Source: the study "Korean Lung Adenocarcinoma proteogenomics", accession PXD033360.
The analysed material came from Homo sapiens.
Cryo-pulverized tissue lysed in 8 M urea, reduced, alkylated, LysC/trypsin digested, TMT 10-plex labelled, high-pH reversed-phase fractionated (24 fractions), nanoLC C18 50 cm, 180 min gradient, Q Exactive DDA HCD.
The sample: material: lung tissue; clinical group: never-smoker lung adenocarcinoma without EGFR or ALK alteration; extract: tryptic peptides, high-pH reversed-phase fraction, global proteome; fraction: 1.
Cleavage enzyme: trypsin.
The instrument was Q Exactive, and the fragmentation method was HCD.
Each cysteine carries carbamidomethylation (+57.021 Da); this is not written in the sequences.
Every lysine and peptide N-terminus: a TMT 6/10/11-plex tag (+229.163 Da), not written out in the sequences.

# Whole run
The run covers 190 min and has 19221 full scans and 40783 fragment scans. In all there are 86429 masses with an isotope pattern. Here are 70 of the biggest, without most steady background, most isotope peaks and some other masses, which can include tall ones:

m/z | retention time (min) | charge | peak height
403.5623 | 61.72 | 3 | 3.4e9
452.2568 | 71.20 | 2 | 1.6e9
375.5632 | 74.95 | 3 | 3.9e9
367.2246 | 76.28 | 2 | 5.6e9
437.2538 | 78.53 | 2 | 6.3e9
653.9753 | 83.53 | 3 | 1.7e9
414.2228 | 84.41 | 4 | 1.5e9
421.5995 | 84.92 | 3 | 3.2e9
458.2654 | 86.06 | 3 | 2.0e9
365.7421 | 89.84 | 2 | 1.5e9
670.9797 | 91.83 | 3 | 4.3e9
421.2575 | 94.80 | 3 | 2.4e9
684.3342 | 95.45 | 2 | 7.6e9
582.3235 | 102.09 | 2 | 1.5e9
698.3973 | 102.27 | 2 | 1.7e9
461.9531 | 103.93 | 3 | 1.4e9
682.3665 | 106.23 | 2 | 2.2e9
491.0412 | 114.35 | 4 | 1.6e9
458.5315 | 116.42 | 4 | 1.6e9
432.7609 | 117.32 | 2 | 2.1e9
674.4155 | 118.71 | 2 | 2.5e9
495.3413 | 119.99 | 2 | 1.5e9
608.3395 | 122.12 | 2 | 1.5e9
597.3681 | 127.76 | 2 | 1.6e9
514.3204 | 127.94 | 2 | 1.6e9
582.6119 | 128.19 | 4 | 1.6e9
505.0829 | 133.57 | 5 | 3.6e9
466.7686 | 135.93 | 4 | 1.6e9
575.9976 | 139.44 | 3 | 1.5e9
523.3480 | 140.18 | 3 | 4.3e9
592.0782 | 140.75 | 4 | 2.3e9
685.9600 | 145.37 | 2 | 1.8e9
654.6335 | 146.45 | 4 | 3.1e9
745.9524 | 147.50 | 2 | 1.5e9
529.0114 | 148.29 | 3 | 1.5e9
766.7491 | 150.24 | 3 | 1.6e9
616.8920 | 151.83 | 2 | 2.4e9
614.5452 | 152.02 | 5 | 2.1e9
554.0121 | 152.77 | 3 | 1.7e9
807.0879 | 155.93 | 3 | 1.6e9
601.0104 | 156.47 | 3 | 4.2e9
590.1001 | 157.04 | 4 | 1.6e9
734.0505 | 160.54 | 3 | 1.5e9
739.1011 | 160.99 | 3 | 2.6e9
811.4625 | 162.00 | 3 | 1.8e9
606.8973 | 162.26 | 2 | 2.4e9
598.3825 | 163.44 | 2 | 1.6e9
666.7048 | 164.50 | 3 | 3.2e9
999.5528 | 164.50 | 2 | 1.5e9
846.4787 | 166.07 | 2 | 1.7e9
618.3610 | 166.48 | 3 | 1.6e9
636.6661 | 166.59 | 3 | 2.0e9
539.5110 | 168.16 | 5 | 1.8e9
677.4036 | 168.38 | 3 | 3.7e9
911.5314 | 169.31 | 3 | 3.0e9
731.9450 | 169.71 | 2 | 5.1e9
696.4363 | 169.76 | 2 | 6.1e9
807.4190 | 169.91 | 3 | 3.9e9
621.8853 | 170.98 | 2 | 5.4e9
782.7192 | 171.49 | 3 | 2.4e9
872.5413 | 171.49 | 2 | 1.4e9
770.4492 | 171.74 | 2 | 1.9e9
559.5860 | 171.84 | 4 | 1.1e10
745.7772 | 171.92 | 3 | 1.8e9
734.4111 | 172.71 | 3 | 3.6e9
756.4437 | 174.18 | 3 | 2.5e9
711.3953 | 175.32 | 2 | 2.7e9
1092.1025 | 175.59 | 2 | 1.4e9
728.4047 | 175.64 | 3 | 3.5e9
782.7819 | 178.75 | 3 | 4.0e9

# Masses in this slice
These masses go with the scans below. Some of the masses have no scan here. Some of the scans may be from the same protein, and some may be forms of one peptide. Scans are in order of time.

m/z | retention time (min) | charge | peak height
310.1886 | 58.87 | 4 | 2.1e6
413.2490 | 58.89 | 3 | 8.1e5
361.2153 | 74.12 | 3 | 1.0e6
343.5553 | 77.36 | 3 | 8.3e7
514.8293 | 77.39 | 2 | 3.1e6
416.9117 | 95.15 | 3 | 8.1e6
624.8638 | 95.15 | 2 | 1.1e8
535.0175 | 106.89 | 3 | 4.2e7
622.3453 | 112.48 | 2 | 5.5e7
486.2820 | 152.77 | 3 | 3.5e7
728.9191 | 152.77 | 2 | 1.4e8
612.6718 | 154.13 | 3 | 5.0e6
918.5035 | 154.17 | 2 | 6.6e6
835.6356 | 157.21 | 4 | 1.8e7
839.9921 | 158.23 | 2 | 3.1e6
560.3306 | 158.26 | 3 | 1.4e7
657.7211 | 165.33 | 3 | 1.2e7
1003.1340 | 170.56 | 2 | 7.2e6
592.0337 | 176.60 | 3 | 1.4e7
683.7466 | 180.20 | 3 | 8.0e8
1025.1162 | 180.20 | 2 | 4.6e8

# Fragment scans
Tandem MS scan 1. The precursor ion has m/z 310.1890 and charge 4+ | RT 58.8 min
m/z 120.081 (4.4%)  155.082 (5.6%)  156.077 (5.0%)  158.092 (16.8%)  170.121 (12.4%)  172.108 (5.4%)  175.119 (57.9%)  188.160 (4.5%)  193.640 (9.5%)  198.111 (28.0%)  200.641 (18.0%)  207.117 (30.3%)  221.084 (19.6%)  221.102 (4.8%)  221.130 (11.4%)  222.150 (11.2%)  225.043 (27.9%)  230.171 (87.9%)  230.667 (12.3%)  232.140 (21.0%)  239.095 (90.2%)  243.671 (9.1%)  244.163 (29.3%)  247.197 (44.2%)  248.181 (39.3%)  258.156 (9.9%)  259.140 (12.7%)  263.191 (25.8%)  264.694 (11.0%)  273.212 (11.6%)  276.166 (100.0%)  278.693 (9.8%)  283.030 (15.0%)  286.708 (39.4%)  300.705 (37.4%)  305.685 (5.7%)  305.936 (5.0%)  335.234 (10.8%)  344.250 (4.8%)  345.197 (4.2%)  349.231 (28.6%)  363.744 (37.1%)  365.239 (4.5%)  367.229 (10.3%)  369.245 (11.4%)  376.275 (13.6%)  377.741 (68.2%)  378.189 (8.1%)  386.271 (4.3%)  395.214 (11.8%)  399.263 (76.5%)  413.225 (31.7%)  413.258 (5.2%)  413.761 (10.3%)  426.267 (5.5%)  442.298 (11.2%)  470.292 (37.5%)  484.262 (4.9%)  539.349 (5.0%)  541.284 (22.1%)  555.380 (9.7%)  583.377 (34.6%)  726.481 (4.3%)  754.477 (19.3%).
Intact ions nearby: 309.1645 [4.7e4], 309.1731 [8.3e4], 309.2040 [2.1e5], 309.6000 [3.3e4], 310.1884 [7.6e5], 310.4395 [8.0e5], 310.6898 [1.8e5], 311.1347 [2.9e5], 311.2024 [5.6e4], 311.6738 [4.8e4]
Best candidate: RTLPGAHTR (0.99)
Marked peaks: 155.082 = int. PG; 158.092 = y1-NH3; 175.119 = y1; 193.640 = b1²⁺; 198.111 = y3-H2O²⁺; 207.117 = y3²⁺; 230.171 = tag ion; 244.163 = b2²⁺; 258.156 = y2-H2O; 259.140 = y2-NH3; 276.166 = y2; 300.705 = b3²⁺; 305.685 = precursor-H2O⁴⁺; 305.936 = precursor-H2O⁴⁺ 13C; 349.231 = b4²⁺; 377.741 = b5²⁺; 386.271 = b1; 395.214 = y3-H2O; 413.225 = y3; 413.258 = b6²⁺; 470.292 = b2-NH3; 484.262 = y4; 541.284 = y5; 583.377 = b3-NH3; 726.481 = a5; 754.477 = b5

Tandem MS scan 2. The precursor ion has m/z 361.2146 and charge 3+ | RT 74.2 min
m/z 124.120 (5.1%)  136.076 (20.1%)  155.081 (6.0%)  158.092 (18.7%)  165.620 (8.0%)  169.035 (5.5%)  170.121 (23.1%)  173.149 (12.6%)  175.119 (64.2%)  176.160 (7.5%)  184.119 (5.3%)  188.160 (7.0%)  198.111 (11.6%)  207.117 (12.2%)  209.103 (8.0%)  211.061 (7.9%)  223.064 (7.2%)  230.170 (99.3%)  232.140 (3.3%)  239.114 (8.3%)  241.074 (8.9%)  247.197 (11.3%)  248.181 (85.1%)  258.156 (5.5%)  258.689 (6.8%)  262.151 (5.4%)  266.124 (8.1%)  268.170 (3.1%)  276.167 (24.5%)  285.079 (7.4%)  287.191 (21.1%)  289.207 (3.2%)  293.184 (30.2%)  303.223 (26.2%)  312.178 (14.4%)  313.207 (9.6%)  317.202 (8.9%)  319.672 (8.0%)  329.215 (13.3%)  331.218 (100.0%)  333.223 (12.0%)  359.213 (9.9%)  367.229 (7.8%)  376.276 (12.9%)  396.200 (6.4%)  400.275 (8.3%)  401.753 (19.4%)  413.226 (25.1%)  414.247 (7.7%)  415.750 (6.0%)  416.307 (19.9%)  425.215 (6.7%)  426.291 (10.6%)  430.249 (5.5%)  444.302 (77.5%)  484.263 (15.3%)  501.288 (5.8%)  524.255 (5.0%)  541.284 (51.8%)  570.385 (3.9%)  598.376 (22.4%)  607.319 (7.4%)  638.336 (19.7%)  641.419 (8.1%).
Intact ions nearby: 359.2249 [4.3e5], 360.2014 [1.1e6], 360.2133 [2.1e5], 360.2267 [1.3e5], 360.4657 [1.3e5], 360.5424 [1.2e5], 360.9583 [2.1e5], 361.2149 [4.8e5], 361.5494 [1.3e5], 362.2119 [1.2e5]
Compared with scan 1, the neutral mass is about 156.10 Da lighter. Recurring here: that scan's y1, y2, y3, y3²⁺, y4 and y5. Moved by the same mass: that scan's b5 to 598.376 (b4 here).
Best candidate: TLPGAHTR (0.99)
Marked peaks: 155.081 = int. PG; 158.092 = y1-NH3; 175.119 = y1; 198.111 = y3-H2O²⁺; 207.117 = y3²⁺; 209.103 = int. AH; 230.170 = tag ion; 239.114 = int. HT; 258.156 = y2-H2O; 266.124 = int. GAH; 276.167 = y2; 303.223 = a1; 319.672 = y6²⁺; 331.218 = b1; 396.200 = y3-NH3; 413.226 = y3; 416.307 = a2; 426.291 = b2-H2O; 444.302 = b2; 484.263 = y4; 524.255 = y5-NH3; 541.284 = y5; 570.385 = a4; 598.376 = b4; 638.336 = y6

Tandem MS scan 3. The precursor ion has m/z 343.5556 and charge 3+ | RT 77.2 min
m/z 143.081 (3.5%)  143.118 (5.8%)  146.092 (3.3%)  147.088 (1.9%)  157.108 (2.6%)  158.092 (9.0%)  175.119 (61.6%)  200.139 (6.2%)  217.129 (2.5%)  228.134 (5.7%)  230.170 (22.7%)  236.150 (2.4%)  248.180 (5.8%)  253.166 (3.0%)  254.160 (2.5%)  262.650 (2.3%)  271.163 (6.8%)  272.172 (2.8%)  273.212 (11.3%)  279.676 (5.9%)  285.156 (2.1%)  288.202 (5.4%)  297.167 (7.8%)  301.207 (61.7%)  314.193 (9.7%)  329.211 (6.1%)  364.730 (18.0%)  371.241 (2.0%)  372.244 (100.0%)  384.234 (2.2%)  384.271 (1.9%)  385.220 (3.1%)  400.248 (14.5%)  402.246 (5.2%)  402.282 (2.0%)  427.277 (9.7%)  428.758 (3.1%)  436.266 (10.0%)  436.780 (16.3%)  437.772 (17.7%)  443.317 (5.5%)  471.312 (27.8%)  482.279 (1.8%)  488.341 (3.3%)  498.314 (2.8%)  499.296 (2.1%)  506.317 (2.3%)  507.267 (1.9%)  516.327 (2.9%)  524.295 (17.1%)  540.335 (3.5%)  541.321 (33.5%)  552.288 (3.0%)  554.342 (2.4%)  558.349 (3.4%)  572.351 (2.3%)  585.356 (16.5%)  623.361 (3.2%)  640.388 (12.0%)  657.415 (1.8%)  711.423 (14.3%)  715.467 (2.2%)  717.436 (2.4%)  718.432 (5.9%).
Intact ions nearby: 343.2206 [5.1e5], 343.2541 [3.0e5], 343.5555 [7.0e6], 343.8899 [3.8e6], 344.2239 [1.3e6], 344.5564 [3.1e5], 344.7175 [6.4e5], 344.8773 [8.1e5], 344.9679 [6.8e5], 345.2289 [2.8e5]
Best candidate: AAVNLRR (0.99)
Marked peaks: 157.108 = y1-H2O; 158.092 = y1-NH3; 175.119 = y1; 200.139 = int. NL-CO; 228.134 = int. NL; 230.170 = tag ion; 271.163 = y4-NH3²⁺; 273.212 = a1; 279.676 = y4²⁺; 285.156 = int. AVN; 301.207 = b1; 314.193 = y2-NH3; 329.211 = y5²⁺; 364.730 = y6²⁺; 372.244 = b2; 384.234 = int. NLR; 427.277 = y3-NH3; 443.317 = a3; 471.312 = b3; 540.335 = y4-H2O; 541.321 = y4-NH3; 558.349 = y4; 585.356 = b4; 640.388 = y5-NH3; 657.415 = y5; 711.423 = y6-NH3

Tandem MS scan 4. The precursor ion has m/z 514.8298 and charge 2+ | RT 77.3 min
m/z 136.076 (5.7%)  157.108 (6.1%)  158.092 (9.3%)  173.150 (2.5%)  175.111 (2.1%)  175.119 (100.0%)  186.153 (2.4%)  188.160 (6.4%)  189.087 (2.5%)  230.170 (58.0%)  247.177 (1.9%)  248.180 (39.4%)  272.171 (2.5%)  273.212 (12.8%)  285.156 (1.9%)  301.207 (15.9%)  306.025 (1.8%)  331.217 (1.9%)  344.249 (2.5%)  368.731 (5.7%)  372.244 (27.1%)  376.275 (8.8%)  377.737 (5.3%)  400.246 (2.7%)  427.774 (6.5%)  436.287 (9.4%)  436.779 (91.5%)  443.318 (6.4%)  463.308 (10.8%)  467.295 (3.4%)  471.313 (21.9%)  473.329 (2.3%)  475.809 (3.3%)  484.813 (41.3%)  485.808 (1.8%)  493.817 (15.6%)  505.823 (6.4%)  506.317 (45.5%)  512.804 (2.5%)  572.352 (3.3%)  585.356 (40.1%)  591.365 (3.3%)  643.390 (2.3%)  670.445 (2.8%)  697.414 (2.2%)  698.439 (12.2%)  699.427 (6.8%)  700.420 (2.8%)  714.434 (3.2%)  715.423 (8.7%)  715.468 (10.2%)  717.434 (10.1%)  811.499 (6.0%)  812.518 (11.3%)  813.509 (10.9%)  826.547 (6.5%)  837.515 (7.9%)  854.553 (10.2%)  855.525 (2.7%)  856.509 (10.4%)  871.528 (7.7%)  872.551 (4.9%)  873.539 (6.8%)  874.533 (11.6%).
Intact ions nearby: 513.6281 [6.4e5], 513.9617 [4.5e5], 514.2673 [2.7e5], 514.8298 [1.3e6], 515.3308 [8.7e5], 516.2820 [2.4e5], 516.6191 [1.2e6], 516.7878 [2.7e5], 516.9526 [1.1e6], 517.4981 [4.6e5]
Same neutral mass as scan 3, at another charge and at about the same time. Shared peaks include that scan's b1, b2, b3, b4 and y1.
Best candidate: AAVNLRR (0.95)
Marked peaks: 157.108 = y1-H2O; 158.092 = y1-NH3; 175.119 = y1; 230.170 = tag ion; 273.212 = a1; 285.156 = int. AVN; 301.207 = b1; 331.217 = y2; 344.249 = a2; 372.244 = b2; 427.774 = b6²⁺; 443.318 = a3; 471.313 = b3; 505.823 = precursor-H2O²⁺; 506.317 = precursor-NH3²⁺; 585.356 = b4; 670.445 = a5; 698.439 = b5; 837.515 = b6-NH3

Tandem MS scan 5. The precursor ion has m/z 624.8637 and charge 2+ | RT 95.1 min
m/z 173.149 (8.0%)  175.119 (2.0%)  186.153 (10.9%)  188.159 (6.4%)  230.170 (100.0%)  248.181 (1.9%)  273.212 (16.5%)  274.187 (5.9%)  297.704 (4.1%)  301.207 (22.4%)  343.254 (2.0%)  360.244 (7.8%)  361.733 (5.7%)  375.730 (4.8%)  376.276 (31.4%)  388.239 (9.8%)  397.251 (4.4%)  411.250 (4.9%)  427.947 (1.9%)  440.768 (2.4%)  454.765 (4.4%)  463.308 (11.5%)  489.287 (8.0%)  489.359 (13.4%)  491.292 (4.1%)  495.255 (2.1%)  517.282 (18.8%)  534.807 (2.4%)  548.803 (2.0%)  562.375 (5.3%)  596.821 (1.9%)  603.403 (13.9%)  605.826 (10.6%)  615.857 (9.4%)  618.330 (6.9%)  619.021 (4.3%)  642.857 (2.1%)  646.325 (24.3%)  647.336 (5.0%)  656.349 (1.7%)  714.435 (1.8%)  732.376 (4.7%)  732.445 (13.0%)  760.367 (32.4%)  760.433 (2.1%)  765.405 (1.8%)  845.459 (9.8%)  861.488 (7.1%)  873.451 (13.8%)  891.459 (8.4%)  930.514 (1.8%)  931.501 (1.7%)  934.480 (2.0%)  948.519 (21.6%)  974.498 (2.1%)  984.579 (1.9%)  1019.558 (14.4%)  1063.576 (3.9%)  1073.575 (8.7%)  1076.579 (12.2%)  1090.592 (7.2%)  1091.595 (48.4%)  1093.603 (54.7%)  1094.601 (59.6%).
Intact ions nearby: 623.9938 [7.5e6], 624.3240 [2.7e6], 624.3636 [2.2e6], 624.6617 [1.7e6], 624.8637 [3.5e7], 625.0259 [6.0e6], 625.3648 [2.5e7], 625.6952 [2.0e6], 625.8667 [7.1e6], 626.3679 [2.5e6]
Best candidate: ASEENLK (0.99)
Marked peaks: 230.170 = tag ion; 273.212 = a1; 301.207 = b1; 360.244 = a2; 376.276 = y1; 388.239 = b2; 489.287 = a3; 489.359 = y2; 517.282 = b3; 603.403 = y3; 615.857 = precursor-H2O²⁺; 618.330 = a4; 646.325 = b4; 714.435 = y4-H2O; 732.376 = a5; 732.445 = y4; 760.367 = b5; 845.459 = a6; 861.488 = y5; 873.451 = b6; 930.514 = y6-H2O; 931.501 = y6-NH3; 948.519 = y6

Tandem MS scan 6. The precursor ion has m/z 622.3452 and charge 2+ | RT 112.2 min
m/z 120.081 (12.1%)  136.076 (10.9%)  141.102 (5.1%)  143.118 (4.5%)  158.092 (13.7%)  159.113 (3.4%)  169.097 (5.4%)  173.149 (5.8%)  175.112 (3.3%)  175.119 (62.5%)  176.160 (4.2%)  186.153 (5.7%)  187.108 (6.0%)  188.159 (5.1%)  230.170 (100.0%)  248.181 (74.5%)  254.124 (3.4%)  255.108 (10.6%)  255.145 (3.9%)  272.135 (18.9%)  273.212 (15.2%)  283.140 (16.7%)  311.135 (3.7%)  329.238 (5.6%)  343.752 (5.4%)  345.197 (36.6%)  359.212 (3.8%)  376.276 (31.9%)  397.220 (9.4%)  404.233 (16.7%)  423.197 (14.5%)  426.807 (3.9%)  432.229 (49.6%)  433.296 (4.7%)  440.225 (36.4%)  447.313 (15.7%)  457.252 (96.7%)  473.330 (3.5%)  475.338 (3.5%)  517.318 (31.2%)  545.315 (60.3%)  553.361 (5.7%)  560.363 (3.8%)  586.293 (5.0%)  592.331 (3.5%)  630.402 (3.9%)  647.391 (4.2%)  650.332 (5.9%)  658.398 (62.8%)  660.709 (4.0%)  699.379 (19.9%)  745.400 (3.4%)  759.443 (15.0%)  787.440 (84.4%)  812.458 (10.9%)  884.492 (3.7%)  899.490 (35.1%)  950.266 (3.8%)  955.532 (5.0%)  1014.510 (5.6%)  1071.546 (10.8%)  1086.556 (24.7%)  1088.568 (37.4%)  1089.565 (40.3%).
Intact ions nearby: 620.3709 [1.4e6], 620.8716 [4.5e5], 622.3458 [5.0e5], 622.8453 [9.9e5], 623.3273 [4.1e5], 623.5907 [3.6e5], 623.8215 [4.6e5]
Best candidate: DSILEPANR (0.99)
Marked peaks: 141.102 = int. PA-CO; 158.092 = y1-NH3; 169.097 = int. PA; 175.119 = y1; 230.170 = tag ion; 272.135 = y2-NH3; 283.140 = int. PAN; 345.197 = b1; 404.233 = a2; 432.229 = b2; 440.225 = y4-NH3; 457.252 = y4; 517.318 = a3; 545.315 = b3; 586.293 = y5; 630.402 = a4; 658.398 = b4; 699.379 = y6; 759.443 = a5; 787.440 = b5; 812.458 = y7; 884.492 = b6; 899.490 = y8; 955.532 = b7

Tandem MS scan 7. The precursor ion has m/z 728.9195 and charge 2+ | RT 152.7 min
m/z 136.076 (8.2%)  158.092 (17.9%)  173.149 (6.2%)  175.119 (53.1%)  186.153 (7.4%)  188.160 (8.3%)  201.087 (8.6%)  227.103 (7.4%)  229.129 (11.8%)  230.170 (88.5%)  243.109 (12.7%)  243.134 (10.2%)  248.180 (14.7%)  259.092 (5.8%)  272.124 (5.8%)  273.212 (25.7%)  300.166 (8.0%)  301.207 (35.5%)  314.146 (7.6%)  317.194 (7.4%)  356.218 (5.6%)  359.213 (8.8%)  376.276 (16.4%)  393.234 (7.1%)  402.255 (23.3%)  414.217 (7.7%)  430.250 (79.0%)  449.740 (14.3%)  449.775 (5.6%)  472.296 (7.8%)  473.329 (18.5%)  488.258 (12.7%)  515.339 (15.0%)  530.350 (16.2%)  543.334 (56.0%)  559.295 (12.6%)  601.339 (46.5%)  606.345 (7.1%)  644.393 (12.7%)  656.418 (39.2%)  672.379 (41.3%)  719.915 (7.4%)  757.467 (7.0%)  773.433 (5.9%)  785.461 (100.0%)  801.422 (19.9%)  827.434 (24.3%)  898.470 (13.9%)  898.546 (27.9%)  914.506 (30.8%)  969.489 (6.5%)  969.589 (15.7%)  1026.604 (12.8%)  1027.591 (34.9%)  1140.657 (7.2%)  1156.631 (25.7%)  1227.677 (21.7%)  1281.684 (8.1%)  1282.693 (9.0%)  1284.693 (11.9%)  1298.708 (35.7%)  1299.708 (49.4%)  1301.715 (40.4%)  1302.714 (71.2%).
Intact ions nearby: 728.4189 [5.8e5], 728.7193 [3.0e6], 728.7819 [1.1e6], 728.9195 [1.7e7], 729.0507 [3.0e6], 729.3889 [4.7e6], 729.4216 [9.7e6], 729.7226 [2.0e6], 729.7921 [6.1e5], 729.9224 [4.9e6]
Best candidate: AEILELAGNAAR (0.99)
Marked peaks: 158.092 = y1-NH3; 175.119 = y1; 229.129 = y2-NH3; 230.170 = tag ion; 243.109 = int. AGN; 243.134 = int. EI; 273.212 = a1; 300.166 = y3-NH3; 301.207 = b1; 314.146 = int. AGNA; 317.194 = y3; 356.218 = int. EIL; 402.255 = a2; 430.250 = b2; 488.258 = y5; 515.339 = a3; 543.334 = b3; 559.295 = y6; 656.418 = b4; 672.379 = y7; 719.915 = precursor-H2O²⁺; 757.467 = a5; 785.461 = b5; 801.422 = y8; 898.546 = b6; 914.506 = y9; 969.589 = b7; 1026.604 = b8; 1027.591 = y10; 1140.657 = b9; 1156.631 = y11

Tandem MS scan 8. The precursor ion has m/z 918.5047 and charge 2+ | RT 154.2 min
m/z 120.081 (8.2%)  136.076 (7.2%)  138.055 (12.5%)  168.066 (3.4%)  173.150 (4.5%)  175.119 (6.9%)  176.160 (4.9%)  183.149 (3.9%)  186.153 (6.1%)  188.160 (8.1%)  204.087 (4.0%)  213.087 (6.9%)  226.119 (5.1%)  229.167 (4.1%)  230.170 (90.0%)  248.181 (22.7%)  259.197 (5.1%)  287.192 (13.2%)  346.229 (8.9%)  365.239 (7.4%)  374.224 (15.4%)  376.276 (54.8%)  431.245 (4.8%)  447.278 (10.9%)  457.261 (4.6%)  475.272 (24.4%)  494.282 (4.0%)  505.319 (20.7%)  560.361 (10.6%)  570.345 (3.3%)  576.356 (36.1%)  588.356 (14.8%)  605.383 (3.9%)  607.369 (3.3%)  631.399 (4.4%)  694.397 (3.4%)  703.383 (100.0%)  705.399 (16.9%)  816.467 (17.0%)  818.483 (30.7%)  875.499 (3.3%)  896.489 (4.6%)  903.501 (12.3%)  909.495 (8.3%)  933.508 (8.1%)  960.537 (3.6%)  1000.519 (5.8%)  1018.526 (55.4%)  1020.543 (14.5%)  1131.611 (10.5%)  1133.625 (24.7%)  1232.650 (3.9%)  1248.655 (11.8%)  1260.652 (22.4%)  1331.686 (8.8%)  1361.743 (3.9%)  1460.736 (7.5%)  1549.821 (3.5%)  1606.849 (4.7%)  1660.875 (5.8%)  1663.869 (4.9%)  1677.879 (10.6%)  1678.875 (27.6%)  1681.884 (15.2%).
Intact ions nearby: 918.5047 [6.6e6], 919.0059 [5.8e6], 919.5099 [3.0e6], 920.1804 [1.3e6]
Best candidate: GSTLDLSDLEAEK (0.99)
Marked peaks: 230.170 = tag ion; 259.197 = a1; 287.192 = b1; 346.229 = a2; 374.224 = b2; 376.276 = y1; 447.278 = a3; 457.261 = b3-H2O; 475.272 = b3; 505.319 = y2; 560.361 = a4; 570.345 = b4-H2O; 576.356 = y3; 588.356 = b4; 703.383 = b5; 705.399 = y4; 816.467 = b6; 818.483 = y5; 875.499 = a7; 903.501 = b7; 909.495 = precursor-H2O²⁺; 933.508 = y6; 1000.519 = b8-H2O; 1018.526 = b8; 1020.543 = y7; 1131.611 = b9; 1133.625 = y8; 1248.655 = y9; 1260.652 = b10; 1331.686 = b11; 1361.743 = y10; 1460.736 = b12; 1549.821 = y12

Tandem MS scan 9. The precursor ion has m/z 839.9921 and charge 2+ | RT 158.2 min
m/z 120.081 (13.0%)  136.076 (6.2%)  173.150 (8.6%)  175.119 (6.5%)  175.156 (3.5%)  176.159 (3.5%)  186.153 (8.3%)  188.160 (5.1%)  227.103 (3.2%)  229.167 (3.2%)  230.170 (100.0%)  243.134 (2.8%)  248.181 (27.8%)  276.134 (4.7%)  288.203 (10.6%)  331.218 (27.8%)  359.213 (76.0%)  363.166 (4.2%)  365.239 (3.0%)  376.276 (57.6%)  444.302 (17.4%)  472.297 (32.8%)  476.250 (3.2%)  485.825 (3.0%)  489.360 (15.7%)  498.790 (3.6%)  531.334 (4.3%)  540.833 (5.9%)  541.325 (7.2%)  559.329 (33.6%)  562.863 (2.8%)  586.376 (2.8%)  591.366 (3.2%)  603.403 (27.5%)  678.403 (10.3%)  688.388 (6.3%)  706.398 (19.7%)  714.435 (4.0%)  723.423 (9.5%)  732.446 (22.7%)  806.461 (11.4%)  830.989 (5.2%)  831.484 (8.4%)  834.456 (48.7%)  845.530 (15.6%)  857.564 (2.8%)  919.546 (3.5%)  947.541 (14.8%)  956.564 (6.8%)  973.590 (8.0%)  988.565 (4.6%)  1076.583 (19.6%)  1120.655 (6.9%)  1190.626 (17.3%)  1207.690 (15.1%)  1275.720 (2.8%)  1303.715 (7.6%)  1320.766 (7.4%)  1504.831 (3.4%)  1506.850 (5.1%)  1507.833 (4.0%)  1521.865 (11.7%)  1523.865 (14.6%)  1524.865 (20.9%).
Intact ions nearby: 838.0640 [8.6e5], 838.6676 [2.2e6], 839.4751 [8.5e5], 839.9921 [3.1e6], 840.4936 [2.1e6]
Best candidate: EISFQIENIK (0.99)
Marked peaks: 120.081 = immonium F; 230.170 = tag ion; 243.134 = int. IE; 276.134 = int. FQ; 331.218 = a1; 359.213 = b1; 363.166 = int. SFQ; 376.276 = y1; 444.302 = a2; 472.297 = b2; 476.250 = int. ISFQ; 489.360 = y2; 531.334 = a3; 559.329 = b3; 586.376 = y3-NH3; 603.403 = y3; 678.403 = a4; 688.388 = b4-H2O; 706.398 = b4; 714.435 = y4-H2O; 732.446 = y4; 806.461 = a5; 830.989 = precursor-H2O²⁺; 831.484 = precursor-NH3²⁺; 834.456 = b5; 845.530 = y5; 919.546 = a6; 947.541 = b6; 956.564 = y6-NH3; 973.590 = y6; 1076.583 = b7; 1120.655 = y7; 1190.626 = b8; 1207.690 = y8; 1275.720 = a9; 1303.715 = b9; 1320.766 = y9

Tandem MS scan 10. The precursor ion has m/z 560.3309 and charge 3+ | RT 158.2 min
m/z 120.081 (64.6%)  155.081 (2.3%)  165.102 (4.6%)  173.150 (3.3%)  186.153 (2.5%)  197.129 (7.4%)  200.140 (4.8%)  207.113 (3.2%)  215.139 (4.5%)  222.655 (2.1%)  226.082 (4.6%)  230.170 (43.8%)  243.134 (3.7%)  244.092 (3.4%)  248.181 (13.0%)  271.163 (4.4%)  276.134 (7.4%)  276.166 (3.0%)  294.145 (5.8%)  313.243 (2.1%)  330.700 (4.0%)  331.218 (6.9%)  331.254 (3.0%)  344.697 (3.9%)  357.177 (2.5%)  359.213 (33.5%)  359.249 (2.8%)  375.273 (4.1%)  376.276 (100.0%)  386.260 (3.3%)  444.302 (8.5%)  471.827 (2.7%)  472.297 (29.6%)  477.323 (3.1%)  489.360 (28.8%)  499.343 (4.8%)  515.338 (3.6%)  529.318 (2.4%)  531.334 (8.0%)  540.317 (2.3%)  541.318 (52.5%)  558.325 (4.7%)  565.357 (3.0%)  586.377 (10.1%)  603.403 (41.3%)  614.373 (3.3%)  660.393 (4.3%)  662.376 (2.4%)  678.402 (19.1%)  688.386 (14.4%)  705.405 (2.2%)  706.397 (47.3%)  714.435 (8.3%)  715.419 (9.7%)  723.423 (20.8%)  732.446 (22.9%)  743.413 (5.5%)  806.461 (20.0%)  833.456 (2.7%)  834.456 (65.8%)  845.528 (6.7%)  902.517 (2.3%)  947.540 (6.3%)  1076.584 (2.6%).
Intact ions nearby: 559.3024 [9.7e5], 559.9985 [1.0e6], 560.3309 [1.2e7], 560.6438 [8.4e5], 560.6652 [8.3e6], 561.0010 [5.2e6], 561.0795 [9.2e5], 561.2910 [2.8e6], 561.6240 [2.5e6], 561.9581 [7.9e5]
Same neutral mass as scan 9, at another charge and at about the same time. The peaks in common include that scan's b5, b6, b7, y1, y2, y3, y4 and y5.
Best candidate: EISFQIENIK (0.99)
Marked peaks: 120.081 = immonium F; 215.139 = int. IE-CO; 226.082 = int. EN-H2O; 230.170 = tag ion; 243.134 = int. IE; 244.092 = int. EN; 276.134 = int. FQ; 331.218 = a1; 357.177 = int. IEN; 359.213 = b1; 359.249 = y1-NH3; 376.276 = y1; 444.302 = a2; 472.297 = b2; 489.360 = y2; 531.334 = a3; 541.318 = b3-H2O; 586.377 = y3-NH3; 603.403 = y3; 678.402 = a4; 688.386 = b4-H2O; 706.397 = b4; 714.435 = y4-H2O; 715.419 = y4-NH3; 732.446 = y4; 806.461 = a5; 834.456 = b5; 845.528 = y5; 947.540 = b6; 1076.584 = b7

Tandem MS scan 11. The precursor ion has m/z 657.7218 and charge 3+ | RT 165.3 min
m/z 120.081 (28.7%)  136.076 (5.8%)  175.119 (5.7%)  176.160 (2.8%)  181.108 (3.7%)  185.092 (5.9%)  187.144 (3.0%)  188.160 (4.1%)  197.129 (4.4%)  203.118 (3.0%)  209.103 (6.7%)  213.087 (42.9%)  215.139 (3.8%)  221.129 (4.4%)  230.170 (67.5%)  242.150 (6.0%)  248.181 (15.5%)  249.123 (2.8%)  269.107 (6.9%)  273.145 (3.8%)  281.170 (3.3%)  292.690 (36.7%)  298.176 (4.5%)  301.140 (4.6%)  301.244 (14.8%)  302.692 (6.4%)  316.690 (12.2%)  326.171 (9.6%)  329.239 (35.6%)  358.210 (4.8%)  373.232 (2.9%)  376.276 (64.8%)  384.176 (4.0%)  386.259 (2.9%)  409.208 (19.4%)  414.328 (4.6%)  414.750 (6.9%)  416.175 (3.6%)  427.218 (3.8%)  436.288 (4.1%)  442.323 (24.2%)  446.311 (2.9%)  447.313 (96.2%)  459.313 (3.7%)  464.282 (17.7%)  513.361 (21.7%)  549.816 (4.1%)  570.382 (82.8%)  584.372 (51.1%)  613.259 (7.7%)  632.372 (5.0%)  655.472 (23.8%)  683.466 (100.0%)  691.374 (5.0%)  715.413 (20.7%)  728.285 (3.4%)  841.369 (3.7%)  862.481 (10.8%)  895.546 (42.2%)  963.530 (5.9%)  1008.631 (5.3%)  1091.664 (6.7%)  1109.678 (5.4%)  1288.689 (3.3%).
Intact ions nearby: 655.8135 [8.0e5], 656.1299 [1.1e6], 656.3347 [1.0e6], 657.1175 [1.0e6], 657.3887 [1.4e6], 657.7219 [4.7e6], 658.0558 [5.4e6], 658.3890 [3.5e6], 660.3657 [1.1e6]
Best candidate: VIAGLPDLTFMHAK (0.99)
Marked peaks: 120.081 = immonium F; 181.108 = int. HA-CO; 185.092 = int. PD-CO; 187.144 = int. LT-CO; 197.129 = int. LT-H2O; 209.103 = int. HA; 213.087 = int. PD; 215.139 = int. LT; 221.129 = int. TF-CO; 230.170 = tag ion; 242.150 = int. IAG; 249.123 = int. TF; 269.107 = int. MH; 292.690 = y3²⁺; 301.244 = a1; 326.171 = int. LPD; 329.239 = b1; 358.210 = y4²⁺; 376.276 = y1; 414.328 = a2; 416.175 = int. FMH; 427.218 = int. PDLT; 442.323 = b2; 447.313 = y2; 513.361 = b3; 570.382 = b4; 584.372 = y3; 655.472 = a5; 683.466 = b5; 715.413 = y4; 862.481 = y5; 895.546 = b7; 963.530 = y6; 1008.631 = b8; 1091.664 = b9-H2O; 1109.678 = b9; 1288.689 = y9

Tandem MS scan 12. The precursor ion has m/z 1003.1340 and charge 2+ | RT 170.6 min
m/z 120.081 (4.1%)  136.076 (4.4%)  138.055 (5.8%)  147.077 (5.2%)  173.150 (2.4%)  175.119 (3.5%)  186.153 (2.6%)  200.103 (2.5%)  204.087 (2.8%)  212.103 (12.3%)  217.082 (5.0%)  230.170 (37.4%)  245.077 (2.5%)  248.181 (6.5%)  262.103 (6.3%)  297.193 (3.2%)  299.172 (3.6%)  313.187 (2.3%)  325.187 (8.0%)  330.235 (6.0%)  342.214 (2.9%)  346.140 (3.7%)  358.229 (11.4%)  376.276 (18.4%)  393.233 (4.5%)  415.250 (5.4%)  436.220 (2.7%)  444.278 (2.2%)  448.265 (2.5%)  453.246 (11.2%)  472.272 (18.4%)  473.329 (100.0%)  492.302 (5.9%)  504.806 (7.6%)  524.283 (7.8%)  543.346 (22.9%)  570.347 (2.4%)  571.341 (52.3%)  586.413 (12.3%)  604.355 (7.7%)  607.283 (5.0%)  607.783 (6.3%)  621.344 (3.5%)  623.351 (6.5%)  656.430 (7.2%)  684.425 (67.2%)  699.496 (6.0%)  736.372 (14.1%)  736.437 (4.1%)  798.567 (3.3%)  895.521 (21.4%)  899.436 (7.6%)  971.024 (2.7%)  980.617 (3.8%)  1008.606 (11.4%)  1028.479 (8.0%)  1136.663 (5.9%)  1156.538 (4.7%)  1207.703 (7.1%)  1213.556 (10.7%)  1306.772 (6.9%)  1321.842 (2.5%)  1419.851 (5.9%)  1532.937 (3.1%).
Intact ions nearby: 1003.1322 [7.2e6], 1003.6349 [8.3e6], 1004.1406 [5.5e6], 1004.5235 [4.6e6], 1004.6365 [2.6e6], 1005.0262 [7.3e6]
Best candidate: QGGVLPNIQAVLLPK (0.99)
Marked peaks: 200.103 = int. QA; 212.103 = int. PN; 230.170 = tag ion; 299.172 = int. QAV; 313.187 = int. IQA; 325.187 = int. LPN; 330.235 = a1; 358.229 = b1; 376.276 = y1; 415.250 = b2; 444.278 = a3; 453.246 = int. PNIQ; 472.272 = b3; 473.329 = y2; 524.283 = int. PNIQA; 543.346 = a4; 571.341 = b4; 586.413 = y3; 623.351 = int. PNIQAV; 656.430 = a5; 684.425 = b5; 699.496 = y4; 798.567 = y5; 895.521 = b7; 980.617 = a8; 1008.606 = b8; 1136.663 = b9; 1207.703 = b10; 1306.772 = b11; 1321.842 = y10; 1419.851 = b12; 1532.937 = b13

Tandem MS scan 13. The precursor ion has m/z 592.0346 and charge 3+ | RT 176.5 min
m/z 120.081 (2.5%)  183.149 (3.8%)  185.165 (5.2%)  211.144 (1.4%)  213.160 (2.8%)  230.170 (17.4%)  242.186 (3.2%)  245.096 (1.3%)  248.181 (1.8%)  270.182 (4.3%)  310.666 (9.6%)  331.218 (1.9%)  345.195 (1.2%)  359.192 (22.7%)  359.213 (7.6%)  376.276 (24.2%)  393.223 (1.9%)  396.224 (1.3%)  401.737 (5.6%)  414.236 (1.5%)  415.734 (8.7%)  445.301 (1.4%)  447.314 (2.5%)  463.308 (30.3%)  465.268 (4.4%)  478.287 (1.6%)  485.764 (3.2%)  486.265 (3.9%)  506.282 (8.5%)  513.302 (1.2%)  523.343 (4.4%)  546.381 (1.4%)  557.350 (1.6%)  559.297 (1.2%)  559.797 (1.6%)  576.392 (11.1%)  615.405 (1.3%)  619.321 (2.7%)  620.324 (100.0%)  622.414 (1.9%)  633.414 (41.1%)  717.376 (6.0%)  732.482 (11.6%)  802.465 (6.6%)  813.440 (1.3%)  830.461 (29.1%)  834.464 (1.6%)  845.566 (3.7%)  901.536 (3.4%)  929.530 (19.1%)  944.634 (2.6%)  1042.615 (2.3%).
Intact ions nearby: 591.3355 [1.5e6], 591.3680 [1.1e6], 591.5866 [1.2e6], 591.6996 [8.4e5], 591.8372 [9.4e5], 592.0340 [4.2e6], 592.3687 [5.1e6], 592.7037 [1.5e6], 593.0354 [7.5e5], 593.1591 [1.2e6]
Best candidate: EFNPLVIVGLSK (0.99)
Marked peaks: 120.081 = immonium F; 183.149 = int. PL-CO; 185.165 = int. LV-CO; 211.144 = int. PL; 213.160 = int. LV; 230.170 = tag ion; 270.182 = int. IVG; 331.218 = a1; 359.213 = b1; 376.276 = y1; 445.301 = y2-H2O; 463.308 = y2; 478.287 = a2; 506.282 = b2; 576.392 = y3; 615.405 = y4-H2O; 620.324 = b3; 633.414 = y4; 717.376 = b4; 732.482 = y5; 802.465 = a5; 813.440 = b5-NH3; 830.461 = b5; 845.566 = y6; 901.536 = a6; 929.530 = b6; 944.634 = y7; 1042.615 = b7

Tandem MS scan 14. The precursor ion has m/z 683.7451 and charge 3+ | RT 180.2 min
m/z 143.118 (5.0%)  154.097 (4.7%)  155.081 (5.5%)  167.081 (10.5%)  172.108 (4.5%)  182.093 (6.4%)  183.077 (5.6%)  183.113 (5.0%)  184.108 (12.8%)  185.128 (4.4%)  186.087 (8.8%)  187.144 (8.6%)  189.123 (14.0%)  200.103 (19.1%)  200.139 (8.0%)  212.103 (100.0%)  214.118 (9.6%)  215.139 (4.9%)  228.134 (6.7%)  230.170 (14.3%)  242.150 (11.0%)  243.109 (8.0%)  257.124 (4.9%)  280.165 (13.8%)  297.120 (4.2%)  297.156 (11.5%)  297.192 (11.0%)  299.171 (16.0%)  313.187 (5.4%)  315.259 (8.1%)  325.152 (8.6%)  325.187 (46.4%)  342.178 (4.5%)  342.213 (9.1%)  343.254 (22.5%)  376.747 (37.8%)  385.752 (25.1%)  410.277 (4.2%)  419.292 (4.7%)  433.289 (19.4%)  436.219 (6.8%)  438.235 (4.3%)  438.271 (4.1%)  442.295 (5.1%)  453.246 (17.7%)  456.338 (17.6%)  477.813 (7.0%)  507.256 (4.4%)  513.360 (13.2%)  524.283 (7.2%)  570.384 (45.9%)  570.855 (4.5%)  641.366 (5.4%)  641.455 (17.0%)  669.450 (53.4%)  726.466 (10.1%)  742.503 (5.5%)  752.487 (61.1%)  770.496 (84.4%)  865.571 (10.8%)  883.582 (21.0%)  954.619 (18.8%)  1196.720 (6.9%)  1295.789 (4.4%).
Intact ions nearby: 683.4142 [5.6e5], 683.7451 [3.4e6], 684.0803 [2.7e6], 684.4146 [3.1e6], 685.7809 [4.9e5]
Best candidate: LLGGVTIAQGGVLPNIQAV (0.99)
Marked peaks: 189.123 = y2; 214.118 = int. GGV; 228.134 = int. LGG; 230.170 = tag ion; 243.109 = int. QGG; 257.124 = int. AQG; 299.171 = y3-H2O; 313.187 = int. IAQ; 315.259 = a1; 325.187 = int. LPN; 342.178 = int. QGGV; 343.254 = b1; 438.271 = int. LPNI; 453.246 = int. PNIQ; 456.338 = b2; 513.360 = b3; 524.283 = int. PNIQA; 570.384 = b4; 641.366 = y6; 641.455 = a5; 669.450 = b5; 742.503 = a6; 752.487 = b6-H2O; 770.496 = b6; 865.571 = b7-H2O; 883.582 = b7; 954.619 = b8; 1196.720 = b11; 1295.789 = b12

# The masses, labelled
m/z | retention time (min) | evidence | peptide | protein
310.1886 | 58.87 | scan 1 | RTLPGAHTR | COL6A6
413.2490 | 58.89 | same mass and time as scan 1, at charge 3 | RTLPGAHTR | COL6A6
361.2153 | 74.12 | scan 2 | TLPGAHTR | COL6A6
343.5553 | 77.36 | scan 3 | AAVNLRR | COL6A6
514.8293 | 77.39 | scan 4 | AAVNLRR | COL6A6
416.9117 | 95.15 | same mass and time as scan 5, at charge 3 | ASEENLK | COL6A6 (or a close relative)
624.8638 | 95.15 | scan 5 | ASEENLK | COL6A6 (or a close relative)
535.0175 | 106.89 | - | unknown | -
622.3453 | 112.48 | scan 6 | DSILEPANR | COL6A6
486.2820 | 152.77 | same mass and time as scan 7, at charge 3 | AEILELAGNAAR | H2AX (or a close relative)
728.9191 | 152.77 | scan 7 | AEILELAGNAAR | H2AX (or a close relative)
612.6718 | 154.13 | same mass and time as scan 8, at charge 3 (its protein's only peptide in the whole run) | GSTLDLSDLEAEK | SCD (rests on one peptide)
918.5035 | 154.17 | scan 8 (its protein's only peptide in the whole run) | GSTLDLSDLEAEK | SCD (rests on one peptide)
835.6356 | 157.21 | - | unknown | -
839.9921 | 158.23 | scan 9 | EISFQIENIK | COL6A6
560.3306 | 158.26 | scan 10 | EISFQIENIK | COL6A6
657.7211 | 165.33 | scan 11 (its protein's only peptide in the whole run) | VIAGLPDLTFMHAK | AFTPH (rests on one peptide)
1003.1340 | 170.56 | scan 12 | QGGVLPNIQAVLLPK | H2AX (or a close relative)
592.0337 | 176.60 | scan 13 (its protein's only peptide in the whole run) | EFNPLVIVGLSK | F5 (rests on one peptide)
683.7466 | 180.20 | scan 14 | LLGGVTIAQGGVLPNIQAV | H2AX (or a close relative)
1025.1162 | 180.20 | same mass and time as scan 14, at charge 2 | LLGGVTIAQGGVLPNIQAV | H2AX (or a close relative)

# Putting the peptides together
- Scans 1, 2, 3, 4, 5, 6, 9 and 10: 6 peptides of Collagen alpha-6(VI) chain (COL6A6, A6NMZ7). These scans cover residues 169-175, 351-357, 551-559, 1062-1071 and 1856-1864 of its 2263 residues. 1 of the peptides could also come from a close relative.
- Scans 7, 12 and 14: 3 peptides of Histone H2AX (H2AX, P16104). These scans cover residues 61-72 and 97-119 of its 143 residues. Each could also come from a close relative.